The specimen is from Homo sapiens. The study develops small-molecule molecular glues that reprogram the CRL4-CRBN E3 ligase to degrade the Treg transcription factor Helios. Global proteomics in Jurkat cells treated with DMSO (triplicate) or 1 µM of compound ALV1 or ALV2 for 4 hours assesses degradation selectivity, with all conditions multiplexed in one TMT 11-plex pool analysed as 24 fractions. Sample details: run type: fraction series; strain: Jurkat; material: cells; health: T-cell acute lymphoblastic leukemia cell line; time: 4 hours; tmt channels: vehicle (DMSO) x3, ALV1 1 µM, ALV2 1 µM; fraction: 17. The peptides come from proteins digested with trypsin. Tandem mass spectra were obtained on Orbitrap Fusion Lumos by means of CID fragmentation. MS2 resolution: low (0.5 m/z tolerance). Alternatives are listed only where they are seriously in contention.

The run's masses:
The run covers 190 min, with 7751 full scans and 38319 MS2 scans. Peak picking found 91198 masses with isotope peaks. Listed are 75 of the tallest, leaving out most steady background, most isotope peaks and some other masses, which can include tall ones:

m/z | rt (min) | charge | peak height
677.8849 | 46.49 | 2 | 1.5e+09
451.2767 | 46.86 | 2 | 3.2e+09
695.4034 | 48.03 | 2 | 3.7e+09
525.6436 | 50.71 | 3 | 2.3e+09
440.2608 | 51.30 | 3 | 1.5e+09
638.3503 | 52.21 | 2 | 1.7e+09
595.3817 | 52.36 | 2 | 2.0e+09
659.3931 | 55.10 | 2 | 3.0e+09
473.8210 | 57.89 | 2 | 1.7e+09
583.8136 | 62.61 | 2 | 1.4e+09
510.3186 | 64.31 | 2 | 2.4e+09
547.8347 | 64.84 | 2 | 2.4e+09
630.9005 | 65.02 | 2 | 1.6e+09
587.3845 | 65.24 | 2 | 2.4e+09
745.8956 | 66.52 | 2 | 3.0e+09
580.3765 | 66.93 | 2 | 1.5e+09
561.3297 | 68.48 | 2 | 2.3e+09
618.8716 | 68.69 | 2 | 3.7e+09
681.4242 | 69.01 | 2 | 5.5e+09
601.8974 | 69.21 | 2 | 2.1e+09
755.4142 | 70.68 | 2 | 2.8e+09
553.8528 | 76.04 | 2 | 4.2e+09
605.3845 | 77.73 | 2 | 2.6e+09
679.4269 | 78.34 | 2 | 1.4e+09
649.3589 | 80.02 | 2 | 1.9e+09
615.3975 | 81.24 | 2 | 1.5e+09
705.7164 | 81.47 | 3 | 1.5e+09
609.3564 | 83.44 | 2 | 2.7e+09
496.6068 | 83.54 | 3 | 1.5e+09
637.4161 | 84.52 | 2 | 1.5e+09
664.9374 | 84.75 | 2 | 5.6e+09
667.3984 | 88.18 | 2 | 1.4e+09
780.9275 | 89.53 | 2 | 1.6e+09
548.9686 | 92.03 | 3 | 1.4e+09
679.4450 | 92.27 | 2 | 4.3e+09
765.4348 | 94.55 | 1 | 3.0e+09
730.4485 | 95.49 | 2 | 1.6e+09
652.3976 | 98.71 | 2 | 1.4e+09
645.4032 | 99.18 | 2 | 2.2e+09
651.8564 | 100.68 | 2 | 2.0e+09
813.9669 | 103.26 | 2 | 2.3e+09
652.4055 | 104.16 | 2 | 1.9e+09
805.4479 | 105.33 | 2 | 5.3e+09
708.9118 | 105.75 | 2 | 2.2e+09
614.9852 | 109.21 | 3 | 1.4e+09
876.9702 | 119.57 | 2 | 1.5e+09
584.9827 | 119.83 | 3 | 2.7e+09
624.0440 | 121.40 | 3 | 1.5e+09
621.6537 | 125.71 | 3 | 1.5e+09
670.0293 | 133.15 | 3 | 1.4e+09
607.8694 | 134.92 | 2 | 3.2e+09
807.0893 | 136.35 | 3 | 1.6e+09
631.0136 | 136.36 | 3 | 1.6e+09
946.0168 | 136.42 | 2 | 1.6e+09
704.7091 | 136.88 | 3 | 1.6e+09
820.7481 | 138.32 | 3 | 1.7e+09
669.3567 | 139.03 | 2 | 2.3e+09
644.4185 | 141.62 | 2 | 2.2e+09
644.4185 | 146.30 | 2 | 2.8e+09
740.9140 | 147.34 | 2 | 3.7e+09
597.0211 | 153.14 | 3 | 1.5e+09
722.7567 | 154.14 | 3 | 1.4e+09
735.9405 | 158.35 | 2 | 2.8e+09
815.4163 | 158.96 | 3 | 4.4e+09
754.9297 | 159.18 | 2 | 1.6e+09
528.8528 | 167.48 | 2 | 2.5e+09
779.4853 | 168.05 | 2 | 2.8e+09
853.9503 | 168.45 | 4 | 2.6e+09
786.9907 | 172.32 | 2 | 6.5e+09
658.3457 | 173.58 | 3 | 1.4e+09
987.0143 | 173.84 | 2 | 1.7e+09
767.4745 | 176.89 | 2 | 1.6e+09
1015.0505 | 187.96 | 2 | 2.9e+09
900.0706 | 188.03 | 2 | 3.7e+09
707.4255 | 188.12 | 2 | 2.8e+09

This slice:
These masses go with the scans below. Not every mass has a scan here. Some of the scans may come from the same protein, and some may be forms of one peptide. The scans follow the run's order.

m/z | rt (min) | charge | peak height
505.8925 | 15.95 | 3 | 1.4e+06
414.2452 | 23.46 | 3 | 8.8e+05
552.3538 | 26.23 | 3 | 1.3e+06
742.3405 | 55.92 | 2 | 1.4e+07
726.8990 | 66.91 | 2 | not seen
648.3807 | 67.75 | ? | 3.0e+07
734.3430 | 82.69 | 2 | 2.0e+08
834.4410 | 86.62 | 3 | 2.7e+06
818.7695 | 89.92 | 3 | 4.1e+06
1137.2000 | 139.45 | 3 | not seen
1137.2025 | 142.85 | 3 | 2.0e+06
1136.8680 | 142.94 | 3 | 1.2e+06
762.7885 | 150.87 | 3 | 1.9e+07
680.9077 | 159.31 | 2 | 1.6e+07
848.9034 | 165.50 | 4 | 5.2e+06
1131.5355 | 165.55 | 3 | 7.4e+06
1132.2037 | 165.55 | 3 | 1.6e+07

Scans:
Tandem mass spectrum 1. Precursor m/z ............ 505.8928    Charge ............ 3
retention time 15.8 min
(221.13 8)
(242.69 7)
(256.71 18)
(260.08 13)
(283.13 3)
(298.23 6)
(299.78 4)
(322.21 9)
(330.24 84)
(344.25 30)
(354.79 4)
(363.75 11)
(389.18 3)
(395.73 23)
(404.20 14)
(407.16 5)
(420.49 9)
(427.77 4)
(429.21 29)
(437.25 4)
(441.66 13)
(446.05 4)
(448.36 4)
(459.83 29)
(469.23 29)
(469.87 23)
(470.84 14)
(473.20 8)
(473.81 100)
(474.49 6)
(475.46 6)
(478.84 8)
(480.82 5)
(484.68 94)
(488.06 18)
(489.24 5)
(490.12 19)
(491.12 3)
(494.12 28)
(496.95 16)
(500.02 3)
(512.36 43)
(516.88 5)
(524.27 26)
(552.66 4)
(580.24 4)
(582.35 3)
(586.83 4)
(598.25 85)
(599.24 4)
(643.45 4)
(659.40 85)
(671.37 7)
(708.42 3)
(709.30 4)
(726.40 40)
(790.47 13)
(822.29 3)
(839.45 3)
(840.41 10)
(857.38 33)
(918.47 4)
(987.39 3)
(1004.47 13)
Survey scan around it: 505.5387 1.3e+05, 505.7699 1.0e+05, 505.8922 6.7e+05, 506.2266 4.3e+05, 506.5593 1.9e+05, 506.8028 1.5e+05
Call: (tmt)-NPAM(ox)MQEM(diox)MR
Conf.: possible
Competing matches: (tmt)-NPAM(ox)MQEMM(diox)R, unlikely
Same sequence; the site is what is uncertain.
From: Ubiquilin-1 (UBQLN1, Q9UMX0) (or a close relative)
Labelled peaks under the best match: {"b3++": 256.71, "y4++": 299.78, "b4++": 330.24, "b1+": 344.25, "y5++": 363.75, "b5++": 395.73, "y6++": 429.21, "b6++": 459.83, "y3+": 469.23, "b3+": 512.36, "b7++": 524.27, "y4-H2O+": 580.24, "y9++": 586.83, "y4+": 598.25, "y4+ iso1": 599.24, "b4+": 659.40, "b9++": 671.37, "y5-NH3+": 709.30, "y5+": 726.40, "b5+": 790.47, "y6+": 857.38, "b6+": 918.47, "y7-NH3+": 987.39, "y7+": 1004.47}

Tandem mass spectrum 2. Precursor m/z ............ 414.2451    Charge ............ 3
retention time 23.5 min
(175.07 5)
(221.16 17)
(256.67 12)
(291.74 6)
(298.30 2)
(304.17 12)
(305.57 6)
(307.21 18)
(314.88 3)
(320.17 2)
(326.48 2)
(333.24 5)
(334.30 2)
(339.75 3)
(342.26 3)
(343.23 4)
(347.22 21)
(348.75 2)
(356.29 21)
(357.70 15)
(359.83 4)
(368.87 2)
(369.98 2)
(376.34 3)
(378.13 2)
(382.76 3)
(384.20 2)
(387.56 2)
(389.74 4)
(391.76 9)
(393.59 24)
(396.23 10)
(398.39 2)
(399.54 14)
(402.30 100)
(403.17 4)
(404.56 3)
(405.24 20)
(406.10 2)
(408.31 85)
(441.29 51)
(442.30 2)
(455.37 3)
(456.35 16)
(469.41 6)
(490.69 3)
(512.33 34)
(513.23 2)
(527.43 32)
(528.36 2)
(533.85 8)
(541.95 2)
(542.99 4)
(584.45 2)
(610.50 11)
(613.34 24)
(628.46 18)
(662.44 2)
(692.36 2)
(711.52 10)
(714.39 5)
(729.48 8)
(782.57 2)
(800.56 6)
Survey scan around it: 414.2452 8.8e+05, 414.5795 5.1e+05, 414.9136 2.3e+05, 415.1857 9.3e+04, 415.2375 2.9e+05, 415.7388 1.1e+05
Call: (tmt)-LIATTAHER
Conf.: confident
From: Tyrosine-protein kinase ZAP-70 (ZAP70, P43403)
Labelled peaks: {"y1+": 175.07, "y3++": 221.16, "y4++": 256.67, "y2+": 304.17, "y5++": 307.21, "b4++": 314.88, "b1+": 343.23, "b5-H2O++": 356.29, "y6++": 357.70, "b6-H2O++": 391.76, "y7++": 393.59, "precursor-H2O+++": 408.31, "y3+": 441.29, "y3+ iso1": 442.30, "b2+": 456.35, "b7++": 469.41, "y4+": 512.33, "y4+ iso1": 513.23, "b3+": 527.43, "b3+ iso1": 528.36, "b8++": 533.85, "y5+": 613.34, "b4+": 628.46, "b5-H2O+": 711.52, "y6+": 714.39, "b5+": 729.48, "b6-H2O+": 782.57, "b6+": 800.56}

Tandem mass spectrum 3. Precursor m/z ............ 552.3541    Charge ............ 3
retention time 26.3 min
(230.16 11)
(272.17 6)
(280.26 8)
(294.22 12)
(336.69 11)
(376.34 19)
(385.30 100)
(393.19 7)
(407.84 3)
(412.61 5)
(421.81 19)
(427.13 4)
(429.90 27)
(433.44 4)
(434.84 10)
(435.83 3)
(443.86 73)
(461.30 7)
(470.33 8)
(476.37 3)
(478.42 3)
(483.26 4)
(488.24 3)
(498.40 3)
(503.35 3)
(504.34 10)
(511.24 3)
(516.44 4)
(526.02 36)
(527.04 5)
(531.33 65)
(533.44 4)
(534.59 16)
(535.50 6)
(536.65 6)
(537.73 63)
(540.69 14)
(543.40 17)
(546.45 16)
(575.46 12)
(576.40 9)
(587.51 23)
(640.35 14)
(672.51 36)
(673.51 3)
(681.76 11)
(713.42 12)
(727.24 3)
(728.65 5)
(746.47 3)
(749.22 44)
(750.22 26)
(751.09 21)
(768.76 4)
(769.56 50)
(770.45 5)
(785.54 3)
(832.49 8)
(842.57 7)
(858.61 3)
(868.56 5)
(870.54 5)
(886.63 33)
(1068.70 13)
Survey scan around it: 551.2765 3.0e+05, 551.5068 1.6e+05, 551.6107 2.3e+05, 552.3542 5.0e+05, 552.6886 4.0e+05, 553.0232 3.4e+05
Call: (tmt)-K(tmt)PTTPPAQK(tmt)
Conf.: confident
From: Isoform 6 of Zinc finger protein 64 (ZFP64, Q9NTW7-4) (or a close relative)
Labelled peaks: {"b1++": 294.22, "y4++": 336.69, "y1+": 376.34, "y5++": 385.30, "b4-H2O++": 434.84, "b4++": 443.86, "y2+": 504.34, "y8-H2O++": 526.02, "precursor-H2O+++": 546.45, "y3+": 575.46, "b1+": 587.51, "b8++": 640.35, "y4+": 672.51, "y4+ iso1": 673.51, "y5+": 769.56, "y5+ iso1": 770.45, "b3+": 785.54, "y6+": 870.54, "b4+": 886.63, "y8+": 1068.70}

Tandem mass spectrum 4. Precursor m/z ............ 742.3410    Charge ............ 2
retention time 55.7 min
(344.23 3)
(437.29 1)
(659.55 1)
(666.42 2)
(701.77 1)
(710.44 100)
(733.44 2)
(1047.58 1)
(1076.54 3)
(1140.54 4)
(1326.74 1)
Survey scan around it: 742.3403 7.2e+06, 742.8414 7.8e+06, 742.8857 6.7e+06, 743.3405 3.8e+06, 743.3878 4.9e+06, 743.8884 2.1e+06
Call: (tmt)-NPAM(ox)MQEMMR
Conf.: likely
Competing matches: (tmt)-NPAMM(ox)QEMMR, unlikely
Same sequence; the site is what is uncertain.
From: Ubiquilin-1 (UBQLN1, Q9UMX0) (or a close relative)
Labelled peaks under the best match: {"b1+": 344.23, "y3+": 437.29, "precursor-H2O++": 733.44, "b7+": 1047.58, "y9+": 1140.54}

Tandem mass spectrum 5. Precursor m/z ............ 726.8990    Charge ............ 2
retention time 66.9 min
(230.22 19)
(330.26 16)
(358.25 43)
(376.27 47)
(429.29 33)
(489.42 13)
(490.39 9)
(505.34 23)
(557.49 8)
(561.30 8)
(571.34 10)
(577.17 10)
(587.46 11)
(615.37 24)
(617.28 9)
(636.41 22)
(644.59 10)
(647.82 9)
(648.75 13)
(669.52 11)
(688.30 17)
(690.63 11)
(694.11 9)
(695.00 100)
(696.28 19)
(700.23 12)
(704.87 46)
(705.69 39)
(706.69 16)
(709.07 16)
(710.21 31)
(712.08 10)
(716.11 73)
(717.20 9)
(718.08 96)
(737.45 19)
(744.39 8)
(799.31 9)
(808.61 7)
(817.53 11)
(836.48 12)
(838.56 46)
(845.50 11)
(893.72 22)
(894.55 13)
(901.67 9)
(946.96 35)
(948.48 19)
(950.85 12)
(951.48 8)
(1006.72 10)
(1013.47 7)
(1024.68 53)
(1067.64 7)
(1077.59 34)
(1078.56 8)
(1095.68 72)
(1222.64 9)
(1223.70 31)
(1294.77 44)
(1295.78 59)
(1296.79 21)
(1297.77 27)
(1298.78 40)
Call: (tmt)-QAWTTMEK(tmt)
Conf.: confident
From: A-kinase anchor protein 10, mitochondrial (AKAP10, O43572)
Labelled peaks: {"a1+": 330.26, "b1+": 358.25, "y1+": 376.27, "b2+": 429.29, "y2+": 505.34, "a3+": 587.46, "b3+": 615.37, "y3+": 636.41, "precursor-H2O++": 718.08, "y4+": 737.45, "b5+": 817.53, "y5+": 838.56, "b6+": 948.48, "y6+": 1024.68, "b7+": 1077.59, "y7+": 1095.68}

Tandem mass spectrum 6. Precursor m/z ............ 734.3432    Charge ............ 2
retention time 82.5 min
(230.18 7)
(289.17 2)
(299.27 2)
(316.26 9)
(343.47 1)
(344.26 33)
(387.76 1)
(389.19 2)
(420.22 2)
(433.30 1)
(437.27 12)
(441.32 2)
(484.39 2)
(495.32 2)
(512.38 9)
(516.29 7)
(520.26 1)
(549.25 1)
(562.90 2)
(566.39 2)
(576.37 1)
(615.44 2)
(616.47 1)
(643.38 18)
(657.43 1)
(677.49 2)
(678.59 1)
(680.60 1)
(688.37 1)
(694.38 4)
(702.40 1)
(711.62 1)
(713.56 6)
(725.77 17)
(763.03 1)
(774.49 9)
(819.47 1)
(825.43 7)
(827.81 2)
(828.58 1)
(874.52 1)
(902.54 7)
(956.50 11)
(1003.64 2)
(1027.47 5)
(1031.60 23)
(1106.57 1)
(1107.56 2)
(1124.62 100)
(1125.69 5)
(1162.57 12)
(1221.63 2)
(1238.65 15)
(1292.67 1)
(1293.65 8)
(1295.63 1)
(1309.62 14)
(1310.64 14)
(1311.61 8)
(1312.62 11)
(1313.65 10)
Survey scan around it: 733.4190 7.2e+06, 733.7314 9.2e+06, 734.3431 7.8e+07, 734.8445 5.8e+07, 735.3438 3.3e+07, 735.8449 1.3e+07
Call: (tmt)-NPAMMQEMMR
Conf.: confident
From: Ubiquilin-1 (UBQLN1, Q9UMX0) (or a close relative)
Labelled peaks: {"y2-NH3+": 289.17, "a1+": 316.26, "b1+": 344.26, "y3+": 437.27, "b2+": 441.32, "b3+": 512.38, "b4+": 643.38, "y5-NH3+": 677.49, "y5+": 694.38, "b5+": 774.49, "y6+": 825.43, "b6+": 902.54, "y7+": 956.50, "y8+": 1027.47, "b7+": 1031.60, "y9+": 1124.62, "y9+ iso1": 1125.69, "b8+": 1162.57, "b9+": 1293.65}

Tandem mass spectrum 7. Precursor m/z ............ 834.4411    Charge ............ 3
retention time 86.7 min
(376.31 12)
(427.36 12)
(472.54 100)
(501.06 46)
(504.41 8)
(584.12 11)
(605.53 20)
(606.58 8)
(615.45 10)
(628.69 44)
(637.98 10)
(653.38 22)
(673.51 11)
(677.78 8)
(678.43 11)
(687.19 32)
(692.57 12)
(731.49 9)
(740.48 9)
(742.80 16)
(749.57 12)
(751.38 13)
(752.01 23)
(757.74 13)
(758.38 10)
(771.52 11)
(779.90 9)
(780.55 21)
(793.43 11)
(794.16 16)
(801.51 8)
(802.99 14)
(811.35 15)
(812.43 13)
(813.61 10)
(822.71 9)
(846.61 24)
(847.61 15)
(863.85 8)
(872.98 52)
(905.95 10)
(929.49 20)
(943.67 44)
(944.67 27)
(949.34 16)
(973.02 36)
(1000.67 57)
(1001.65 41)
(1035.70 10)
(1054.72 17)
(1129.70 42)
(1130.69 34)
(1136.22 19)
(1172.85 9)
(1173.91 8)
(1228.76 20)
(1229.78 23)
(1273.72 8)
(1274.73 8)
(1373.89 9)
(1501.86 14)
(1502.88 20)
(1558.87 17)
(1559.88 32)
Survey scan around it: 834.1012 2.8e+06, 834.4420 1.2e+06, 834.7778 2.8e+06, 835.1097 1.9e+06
Call: AC(cam)YYSLASK(tmt)VEGPPGSTQK(tmt)
Conf.: confident
From: Tyrosine-protein kinase ZAP-70 (ZAP70, P43403)
Labelled peaks: {"y1+": 376.31, "y7++": 472.54, "y8++": 501.06, "y2+": 504.41, "y3+": 605.53, "y3+ iso1": 606.58, "b9-H2O++": 628.69, "b10++": 687.19, "y4+": 692.57, "y5-H2O+": 731.49, "b6-H2O+": 740.48, "y5+": 749.57, "b11++": 751.38, "y17+++": 757.74, "b6+": 758.38, "b12++": 779.90, "y11++": 793.43, "y6+": 846.61, "y6+ iso1": 847.61, "y13-H2O++": 863.85, "y13++": 872.98, "y14++": 929.49, "y7+": 943.67, "y7+ iso1": 944.67, "b16++": 949.34, "y15++": 973.02, "y8+": 1000.67, "y8+ iso1": 1001.65, "y9+": 1129.70, "y9+ iso1": 1130.69, "y10+": 1228.76, "b9+": 1273.72, "b9+ iso1": 1274.73, "b11+": 1501.86, "b12+": 1558.87}

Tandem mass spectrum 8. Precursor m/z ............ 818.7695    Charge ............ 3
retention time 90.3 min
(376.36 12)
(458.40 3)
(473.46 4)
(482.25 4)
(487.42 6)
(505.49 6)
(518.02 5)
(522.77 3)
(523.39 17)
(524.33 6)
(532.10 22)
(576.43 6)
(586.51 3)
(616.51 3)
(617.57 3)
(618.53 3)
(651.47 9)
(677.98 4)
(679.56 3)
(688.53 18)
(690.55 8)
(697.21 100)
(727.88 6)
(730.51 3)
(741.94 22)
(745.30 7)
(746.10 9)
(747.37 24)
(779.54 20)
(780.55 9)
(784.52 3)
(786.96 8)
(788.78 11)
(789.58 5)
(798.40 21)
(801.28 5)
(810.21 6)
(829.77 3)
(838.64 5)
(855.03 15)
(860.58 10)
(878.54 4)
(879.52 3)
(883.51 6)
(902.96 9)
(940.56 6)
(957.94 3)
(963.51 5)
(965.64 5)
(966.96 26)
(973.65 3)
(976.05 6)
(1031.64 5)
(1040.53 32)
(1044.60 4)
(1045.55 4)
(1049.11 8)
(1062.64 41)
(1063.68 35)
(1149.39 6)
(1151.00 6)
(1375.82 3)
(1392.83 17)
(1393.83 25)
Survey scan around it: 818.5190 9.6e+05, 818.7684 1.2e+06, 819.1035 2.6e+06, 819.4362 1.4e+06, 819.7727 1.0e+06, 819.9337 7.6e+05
Call: EK(tmt)EEFAVPENSSVQQFK(tmt)
Conf.: confident
From: Ubiquilin-1 (UBQLN1, Q9UMX0) (or a close relative)
Labelled peaks: {"y1+": 376.36, "b2+": 487.42, "y2-H2O+": 505.49, "y2+": 523.39, "y2+ iso1": 524.33, "b7++": 532.10, "b3+": 616.51, "y3+": 651.47, "y10++": 697.21, "y4+": 779.54, "y4+ iso1": 780.55, "b12++": 788.78, "b13++": 838.64, "y5-H2O+": 860.58, "y5+": 878.54, "b6+": 963.51, "y6+": 965.64, "b15++": 966.96, "b7-H2O+": 1044.60, "b7+": 1062.64, "b7+ iso1": 1063.68, "y10+": 1392.83}

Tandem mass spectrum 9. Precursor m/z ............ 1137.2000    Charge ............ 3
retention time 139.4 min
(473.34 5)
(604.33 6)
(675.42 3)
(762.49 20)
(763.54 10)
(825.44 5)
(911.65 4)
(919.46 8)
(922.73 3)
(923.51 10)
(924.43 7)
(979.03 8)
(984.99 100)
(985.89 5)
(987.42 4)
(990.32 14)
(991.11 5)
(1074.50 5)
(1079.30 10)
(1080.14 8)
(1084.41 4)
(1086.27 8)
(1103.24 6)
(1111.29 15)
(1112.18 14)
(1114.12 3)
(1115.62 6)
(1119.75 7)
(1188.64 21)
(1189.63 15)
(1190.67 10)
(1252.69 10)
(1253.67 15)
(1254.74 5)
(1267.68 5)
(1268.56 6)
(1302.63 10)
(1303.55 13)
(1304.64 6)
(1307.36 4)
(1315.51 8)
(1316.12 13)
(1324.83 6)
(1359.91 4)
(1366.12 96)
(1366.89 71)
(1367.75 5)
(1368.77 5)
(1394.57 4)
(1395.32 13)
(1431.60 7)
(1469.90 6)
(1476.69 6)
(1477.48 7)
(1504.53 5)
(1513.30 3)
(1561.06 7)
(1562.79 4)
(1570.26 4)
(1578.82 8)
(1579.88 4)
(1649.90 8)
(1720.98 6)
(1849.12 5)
Call: (tmt)-SM(ox)MQSLSQN(deam)PDLAAQMQNPDTLSAMSNPR
Conf.: unlikely
Competing matches: (tmt)-SMM(ox)QSLSQNPDLAAQMQNPDTLSAMSNPR picked at isotope +1, unlikely; (tmt)-SM(ox)MQSLSQNPDLAAQMQNPDTLSAMSNPR picked at isotope +1, unlikely; (tmt)-SM(ox)MQSLSQNPDLAAQMQN(deam)PDTLSAMSNPR, unlikely
From: a variant or close relative of Ubiquilin-1 (UBQLN1, Q9UMX0), if the peptide is right
Labelled peaks under the best match: {"y4+": 473.34, "y5+": 604.33, "y6+": 675.42, "y7+": 762.49, "y7+ iso1": 763.54, "b6+": 923.51, "b6+ iso1": 924.43, "b16++": 990.32, "y10-NH3+": 1074.50, "y20++": 1079.30, "b18++": 1111.29, "y11+": 1188.64, "y11+ iso1": 1189.63, "b9+": 1253.67, "b9+ iso1": 1254.74, "y12+": 1302.63, "b22++": 1324.83, "b12+": 1578.82, "b12+ iso1": 1579.88, "b13+": 1649.90, "b14+": 1720.98}

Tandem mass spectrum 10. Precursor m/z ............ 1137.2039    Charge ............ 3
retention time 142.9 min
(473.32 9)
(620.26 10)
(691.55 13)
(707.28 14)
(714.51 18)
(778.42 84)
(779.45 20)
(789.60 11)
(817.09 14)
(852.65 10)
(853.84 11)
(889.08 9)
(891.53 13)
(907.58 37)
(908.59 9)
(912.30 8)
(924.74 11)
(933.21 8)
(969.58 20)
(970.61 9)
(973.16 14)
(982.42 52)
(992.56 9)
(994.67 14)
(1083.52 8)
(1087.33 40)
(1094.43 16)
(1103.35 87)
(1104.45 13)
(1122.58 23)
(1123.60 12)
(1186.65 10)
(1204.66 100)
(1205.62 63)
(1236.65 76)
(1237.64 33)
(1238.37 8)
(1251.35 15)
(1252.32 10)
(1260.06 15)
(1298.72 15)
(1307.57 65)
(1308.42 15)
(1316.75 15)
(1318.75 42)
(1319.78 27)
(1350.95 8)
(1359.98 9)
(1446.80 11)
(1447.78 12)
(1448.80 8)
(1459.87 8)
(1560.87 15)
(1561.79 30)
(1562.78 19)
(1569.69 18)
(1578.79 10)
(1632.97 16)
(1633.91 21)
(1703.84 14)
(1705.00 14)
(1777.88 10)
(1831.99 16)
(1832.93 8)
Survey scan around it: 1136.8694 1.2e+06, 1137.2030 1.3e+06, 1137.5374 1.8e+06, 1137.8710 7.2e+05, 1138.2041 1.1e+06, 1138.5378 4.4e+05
Call: (tmt)-SMMQSLSQNPDLAAQMQN(deam)PDTLSAM(ox)SNPR
Conf.: possible
Competing matches: (tmt)-SMMQSLSQNPDLAAQMQ(deam)NPDTLSAM(ox)SNPR, unlikely; (tmt)-SMMQSLSQNPDLAAQ(deam)MQNPDTLSAM(ox)SNPR, unlikely; (tmt)-SMMQSLSQNPDLAAQMQNPDTLSAM(ox)SNPR picked at isotope +1, unlikely
The extra dalton could be deamidation or an isotope peak.
From: a variant or close relative of Ubiquilin-1 (UBQLN1, Q9UMX0)
Labelled peaks under the best match: {"y4+": 473.32, "y5+": 620.26, "y6+": 691.55, "y7+": 778.42, "y7+ iso1": 779.45, "b14++": 852.65, "y15++": 853.84, "y8+": 891.53, "b6+": 907.58, "b6+ iso1": 908.59, "b16++": 982.42, "y9+": 992.56, "b7+": 994.67, "y20++": 1087.33, "b18++": 1103.35, "b8+": 1122.58, "b8+ iso1": 1123.60, "y11-H2O+": 1186.65, "y11+": 1204.66, "y11+ iso1": 1205.62, "b9+": 1236.65, "b9+ iso1": 1237.64, "b21-H2O++": 1251.35, "b21++": 1260.06, "b22-H2O++": 1307.57, "b22++ or b10-NH3+": 1316.75, "y13+": 1447.78, "b27-H2O++": 1560.87, "b12+": 1561.79, "b12+ iso1": 1562.78, "b27++": 1569.69, "y14+": 1578.79, "b13+": 1632.97, "b14+": 1703.84, "b14+ iso1": 1705.00, "y16+": 1777.88, "b15+": 1831.99, "b15+ iso1": 1832.93}

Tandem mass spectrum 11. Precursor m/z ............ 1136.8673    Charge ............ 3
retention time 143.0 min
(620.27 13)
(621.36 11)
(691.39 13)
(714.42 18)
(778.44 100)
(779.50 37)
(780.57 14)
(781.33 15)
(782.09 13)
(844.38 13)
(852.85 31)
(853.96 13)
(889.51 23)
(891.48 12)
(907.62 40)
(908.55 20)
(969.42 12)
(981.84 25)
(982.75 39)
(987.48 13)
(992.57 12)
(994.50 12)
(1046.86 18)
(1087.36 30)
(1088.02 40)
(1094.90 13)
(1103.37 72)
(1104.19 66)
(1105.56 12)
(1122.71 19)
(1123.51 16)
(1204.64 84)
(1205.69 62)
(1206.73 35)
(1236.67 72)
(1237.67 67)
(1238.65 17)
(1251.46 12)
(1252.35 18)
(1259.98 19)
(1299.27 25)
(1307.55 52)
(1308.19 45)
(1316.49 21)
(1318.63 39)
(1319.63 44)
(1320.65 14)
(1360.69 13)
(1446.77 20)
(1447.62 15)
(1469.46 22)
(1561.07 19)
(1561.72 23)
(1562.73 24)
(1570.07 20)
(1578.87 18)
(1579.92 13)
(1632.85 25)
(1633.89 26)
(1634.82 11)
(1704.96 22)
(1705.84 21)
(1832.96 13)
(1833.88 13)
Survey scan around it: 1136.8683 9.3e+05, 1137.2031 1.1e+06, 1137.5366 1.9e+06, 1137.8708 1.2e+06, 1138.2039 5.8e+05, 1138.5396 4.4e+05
Call: (tmt)-SMMQSLSQNPDLAAQMQNPDTLSAM(ox)SNPR
Conf.: confident
From: a variant or close relative of Ubiquilin-1 (UBQLN1, Q9UMX0)
Labelled peaks: {"y5+": 620.27, "y6+": 691.39, "y7+": 778.44, "y7+ iso1": 779.50, "b14++": 852.85, "y8+": 891.48, "b6+ or b15-H2O++": 907.62, "y9+": 992.57, "b7+": 994.50, "y20++": 1087.36, "b18++": 1103.37, "b8-NH3+": 1105.56, "b8+": 1122.71, "b8+ iso1": 1123.51, "y11+": 1204.64, "y11+ iso1": 1205.69, "b9+": 1236.67, "b9+ iso1": 1237.67, "b21++": 1259.98, "y24-H2O++": 1299.27, "y24++": 1308.19, "b22++": 1316.49, "y12+": 1318.63, "y13+": 1446.77, "y13+ iso1": 1447.62, "b12+": 1561.72, "b12+ iso1": 1562.73, "b13+": 1632.85, "b13+ iso1": 1633.89}

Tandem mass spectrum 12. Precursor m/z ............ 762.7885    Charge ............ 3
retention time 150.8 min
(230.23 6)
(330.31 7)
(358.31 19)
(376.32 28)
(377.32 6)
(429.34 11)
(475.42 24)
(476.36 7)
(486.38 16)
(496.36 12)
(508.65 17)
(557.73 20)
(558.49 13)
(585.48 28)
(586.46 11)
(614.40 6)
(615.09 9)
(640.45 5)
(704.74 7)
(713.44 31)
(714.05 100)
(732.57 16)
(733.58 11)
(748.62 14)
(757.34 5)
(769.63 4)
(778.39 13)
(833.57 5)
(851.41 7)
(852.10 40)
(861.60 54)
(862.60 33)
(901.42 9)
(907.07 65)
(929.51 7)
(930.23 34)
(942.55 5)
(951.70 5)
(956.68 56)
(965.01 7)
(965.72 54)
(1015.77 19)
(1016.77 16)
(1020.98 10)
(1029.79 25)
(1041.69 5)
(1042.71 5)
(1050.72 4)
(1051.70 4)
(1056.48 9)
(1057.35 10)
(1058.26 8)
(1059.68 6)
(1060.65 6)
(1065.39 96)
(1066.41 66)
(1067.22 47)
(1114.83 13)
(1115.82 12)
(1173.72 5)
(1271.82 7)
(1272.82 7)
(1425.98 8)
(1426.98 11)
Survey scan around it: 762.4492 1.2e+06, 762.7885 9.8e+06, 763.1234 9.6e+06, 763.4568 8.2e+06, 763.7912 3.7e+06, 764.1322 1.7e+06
Call: (tmt)-K(tmt)NSAAELGSGRAGVGPK(tmt)
Conf.: possible
From: SH2 domain-containing adapter protein E (SHE, Q5VZ18), if the peptide is right
Labelled peaks: {"y1-H2O+": 358.31, "y1+": 376.32, "y1+ iso1": 377.32, "y10++": 557.73, "y11++": 614.40, "y6+": 757.34, "b6-H2O+": 1041.69, "b6-NH3+": 1042.71, "b6+": 1059.68, "y10+": 1114.83}

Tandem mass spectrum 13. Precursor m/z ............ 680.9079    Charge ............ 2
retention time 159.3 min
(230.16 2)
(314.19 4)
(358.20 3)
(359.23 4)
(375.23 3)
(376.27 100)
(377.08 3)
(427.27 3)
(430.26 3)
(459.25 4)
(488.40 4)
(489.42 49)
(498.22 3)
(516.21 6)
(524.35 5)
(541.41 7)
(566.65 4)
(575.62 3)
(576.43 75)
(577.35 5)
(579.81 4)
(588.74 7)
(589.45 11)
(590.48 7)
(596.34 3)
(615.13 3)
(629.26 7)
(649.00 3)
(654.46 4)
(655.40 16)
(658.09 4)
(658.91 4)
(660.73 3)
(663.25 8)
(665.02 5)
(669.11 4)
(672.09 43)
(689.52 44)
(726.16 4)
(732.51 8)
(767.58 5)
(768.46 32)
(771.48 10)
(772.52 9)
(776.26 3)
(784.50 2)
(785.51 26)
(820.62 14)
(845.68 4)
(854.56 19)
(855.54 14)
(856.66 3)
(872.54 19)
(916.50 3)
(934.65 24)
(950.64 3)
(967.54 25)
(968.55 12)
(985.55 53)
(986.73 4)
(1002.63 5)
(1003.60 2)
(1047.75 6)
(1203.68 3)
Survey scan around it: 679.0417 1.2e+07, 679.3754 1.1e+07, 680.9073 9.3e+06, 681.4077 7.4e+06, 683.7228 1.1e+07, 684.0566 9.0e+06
Call: ALELNMLSLK(tmt)
Conf.: confident
From: Phosphoserine aminotransferase (PSAT1, Q9Y617)
Labelled peaks: {"b3+": 314.19, "y1-NH3+": 359.23, "y1+": 376.27, "y1+ iso1": 377.08, "b4+": 427.27, "y2+": 489.42, "b5+": 541.41, "y3+": 576.43, "y3+ iso1": 577.35, "b6-H2O+": 654.46, "b6-NH3+": 655.40, "precursor-H2O++": 672.09, "y4+": 689.52, "b7-H2O+": 767.58, "b7-NH3+": 768.46, "b7+": 785.51, "y5+": 820.62, "b8-H2O+": 854.56, "b8+": 872.54, "y6+": 934.65, "b9-H2O+": 967.54, "b9+": 985.55, "b9+ iso1": 986.73, "y7+": 1047.75}

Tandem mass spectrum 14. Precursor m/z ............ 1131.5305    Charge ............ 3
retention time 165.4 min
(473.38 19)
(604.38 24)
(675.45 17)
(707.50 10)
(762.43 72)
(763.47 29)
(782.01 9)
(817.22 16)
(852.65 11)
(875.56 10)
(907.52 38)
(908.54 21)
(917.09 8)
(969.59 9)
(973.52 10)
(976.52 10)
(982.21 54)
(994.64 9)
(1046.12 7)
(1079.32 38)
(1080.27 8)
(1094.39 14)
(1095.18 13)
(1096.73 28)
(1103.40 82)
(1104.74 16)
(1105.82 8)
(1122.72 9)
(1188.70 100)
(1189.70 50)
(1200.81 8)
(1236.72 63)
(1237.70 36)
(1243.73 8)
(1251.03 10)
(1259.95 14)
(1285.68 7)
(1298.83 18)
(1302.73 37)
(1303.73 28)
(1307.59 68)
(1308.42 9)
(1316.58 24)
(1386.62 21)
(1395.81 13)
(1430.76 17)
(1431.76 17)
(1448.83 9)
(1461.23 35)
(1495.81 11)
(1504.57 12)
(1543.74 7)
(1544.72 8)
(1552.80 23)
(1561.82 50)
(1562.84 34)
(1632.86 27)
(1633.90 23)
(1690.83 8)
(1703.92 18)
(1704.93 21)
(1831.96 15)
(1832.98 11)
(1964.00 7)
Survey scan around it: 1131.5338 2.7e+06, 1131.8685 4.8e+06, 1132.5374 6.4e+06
Against scan 11, this peptide measures about 16.01 Da lighter. Shared peaks include that scan's b7+, b8+, b9+, b13+, b14++, b18++ and b21++. Moved by the same mass: that scan's y5+ to 604.38, y6+ to 675.45, y7+ to 762.43, y8+ to 875.56, y11+ to 1188.70.
Call: (tmt)-SMMQSLSQNPDLAAQMQNPDTLSAMSNPR
Conf.: confident
From: a variant or close relative of Ubiquilin-1 (UBQLN1, Q9UMX0)
Labelled peaks: {"y4+": 473.38, "y5+": 604.38, "y6+": 675.45, "b4+": 707.50, "y7+": 762.43, "y7+ iso1": 763.47, "b13++": 817.22, "b14++": 852.65, "y8+": 875.56, "b6+": 907.52, "b6+ iso1": 908.54, "y9+ or b7-H2O+": 976.52, "b16++": 982.21, "b7+": 994.64, "b17++": 1046.12, "y20++": 1079.32, "b18++": 1103.40, "b8+": 1122.72, "y11+": 1188.70, "y11+ iso1": 1189.70, "b9+": 1236.72, "b9+ iso1": 1237.70, "y23++": 1243.73, "b21++": 1259.95, "y12-NH3+": 1285.68, "y12+": 1302.73, "y12+ iso1": 1303.73, "b22++ or b10-NH3+": 1316.58, "y13+": 1430.76, "b11-NH3+": 1431.76, "b11+": 1448.83, "b26++": 1504.57, "y14-NH3+ or b12-NH3+": 1544.72, "y14+ or b12+": 1561.82, "b13+": 1632.86, "b13+ iso1": 1633.90, "b14+": 1703.92, "b14+ iso1": 1704.93, "y17+ or b15+": 1831.96}

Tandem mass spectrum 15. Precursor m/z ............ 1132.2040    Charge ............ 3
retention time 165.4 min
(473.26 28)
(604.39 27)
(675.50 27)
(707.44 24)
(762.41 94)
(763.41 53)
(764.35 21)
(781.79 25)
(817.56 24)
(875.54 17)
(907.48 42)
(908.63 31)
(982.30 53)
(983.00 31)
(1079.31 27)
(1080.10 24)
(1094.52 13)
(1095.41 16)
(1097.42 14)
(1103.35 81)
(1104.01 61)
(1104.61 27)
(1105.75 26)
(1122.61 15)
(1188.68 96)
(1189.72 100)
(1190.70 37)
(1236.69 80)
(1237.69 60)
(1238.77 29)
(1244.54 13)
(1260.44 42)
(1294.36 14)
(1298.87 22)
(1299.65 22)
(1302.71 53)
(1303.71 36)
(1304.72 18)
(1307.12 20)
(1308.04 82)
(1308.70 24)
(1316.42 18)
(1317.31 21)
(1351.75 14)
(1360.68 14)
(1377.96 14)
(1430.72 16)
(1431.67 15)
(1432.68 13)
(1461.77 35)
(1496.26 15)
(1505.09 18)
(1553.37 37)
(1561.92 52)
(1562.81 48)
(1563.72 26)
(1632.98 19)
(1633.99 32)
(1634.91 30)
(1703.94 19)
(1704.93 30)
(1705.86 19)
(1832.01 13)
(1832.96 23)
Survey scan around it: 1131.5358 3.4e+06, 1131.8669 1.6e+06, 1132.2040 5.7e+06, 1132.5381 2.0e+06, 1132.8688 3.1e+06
Call: (tmt)-SMMQSLSQNPDLAAQMQNPDTLSAMSNPR picked at isotope +2
Conf.: possible
Competing matches: (tmt)-SMMQSLSQN(deam)PDLAAQMQNPDTLSAMSNPR picked at isotope +1, unlikely; (tmt)-SMMQSLSQNPDLAAQMQN(deam)PDTLSAMSNPR picked at isotope +1, unlikely
The extra dalton could be deamidation or an isotope peak.
From: a variant or close relative of Ubiquilin-1 (UBQLN1, Q9UMX0)
Labelled peaks under the best match: {"y4+": 473.26, "y5+": 604.39, "y6+": 675.50, "b4+": 707.44, "y7+": 762.41, "y7+ iso1": 763.41, "y8+": 875.54, "b6+ or b15-H2O++": 907.48, "b16++": 982.30, "y20++": 1079.31, "b18++": 1103.35, "b8-H2O+": 1104.61, "b8+": 1122.61, "y11+": 1188.68, "b9+": 1236.69, "b9+ iso1": 1237.69, "y12+": 1302.71, "y12+ iso1": 1303.71, "b22-H2O++": 1307.12, "b22++": 1316.42, "y13+": 1430.72, "y13+ iso1": 1431.67, "b13+": 1632.98, "b14+": 1703.94, "b15+ or y17+": 1832.01}

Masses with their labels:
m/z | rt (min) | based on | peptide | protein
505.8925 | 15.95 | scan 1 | (tmt)-NPAM(ox)MQEM(diox)MR (site uncertain) | UBQLN1 (or a close relative)
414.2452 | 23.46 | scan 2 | (tmt)-LIATTAHER | ZAP70
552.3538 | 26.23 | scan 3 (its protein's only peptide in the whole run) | (tmt)-K(tmt)PTTPPAQK(tmt) | ZFP64 (or a close relative) (rests on one peptide)
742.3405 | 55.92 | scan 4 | (tmt)-NPAM(ox)MQEMMR (site uncertain) | UBQLN1 (or a close relative)
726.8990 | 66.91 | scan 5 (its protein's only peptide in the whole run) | (tmt)-QAWTTMEK(tmt) | AKAP10 (rests on one peptide)
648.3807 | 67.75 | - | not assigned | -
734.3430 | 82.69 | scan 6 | (tmt)-NPAMMQEMMR | UBQLN1 (or a close relative)
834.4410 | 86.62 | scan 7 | AC(cam)YYSLASK(tmt)VEGPPGSTQK(tmt) | ZAP70
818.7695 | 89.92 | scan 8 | EK(tmt)EEFAVPENSSVQQFK(tmt) | UBQLN1 (or a close relative)
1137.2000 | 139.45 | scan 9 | (tmt)-SM(ox)MQSLSQN(deam)PDLAAQMQNPDTLSAMSNPR (only a guess) | a variant or close relative of UBQLN1, if the peptide is right
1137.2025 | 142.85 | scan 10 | (tmt)-SMMQSLSQNPDLAAQMQN(deam)PDTLSAM(ox)SNPR (uncertain) | a variant or close relative of UBQLN1
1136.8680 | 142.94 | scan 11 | (tmt)-SMMQSLSQNPDLAAQMQNPDTLSAM(ox)SNPR | a variant or close relative of UBQLN1
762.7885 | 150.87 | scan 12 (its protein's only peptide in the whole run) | (tmt)-K(tmt)NSAAELGSGRAGVGPK(tmt) (uncertain) | SHE, if the peptide is right (rests on one peptide)
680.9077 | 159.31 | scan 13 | ALELNMLSLK(tmt) | PSAT1
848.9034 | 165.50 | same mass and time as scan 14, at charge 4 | (tmt)-SMMQSLSQNPDLAAQMQNPDTLSAMSNPR | a variant or close relative of UBQLN1
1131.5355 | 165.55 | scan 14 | (tmt)-SMMQSLSQNPDLAAQMQNPDTLSAMSNPR | a variant or close relative of UBQLN1
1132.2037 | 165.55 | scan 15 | (tmt)-SMMQSLSQNPDLAAQMQNPDTLSAMSNPR picked at isotope +2 (uncertain) | a variant or close relative of UBQLN1

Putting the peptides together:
- Scans 1, 4, 6, 8, 10, 11, 14 and 15: 3 peptides of Ubiquilin-1 (UBQLN1, Q9UMX0) or of its close relatives. Scan 9 may belong here too.
- Scans 2 and 7: 2 peptides of Tyrosine-protein kinase ZAP-70 (ZAP70, P43403). These scans cover residues 152-160 and 595-613 of its 619 residues.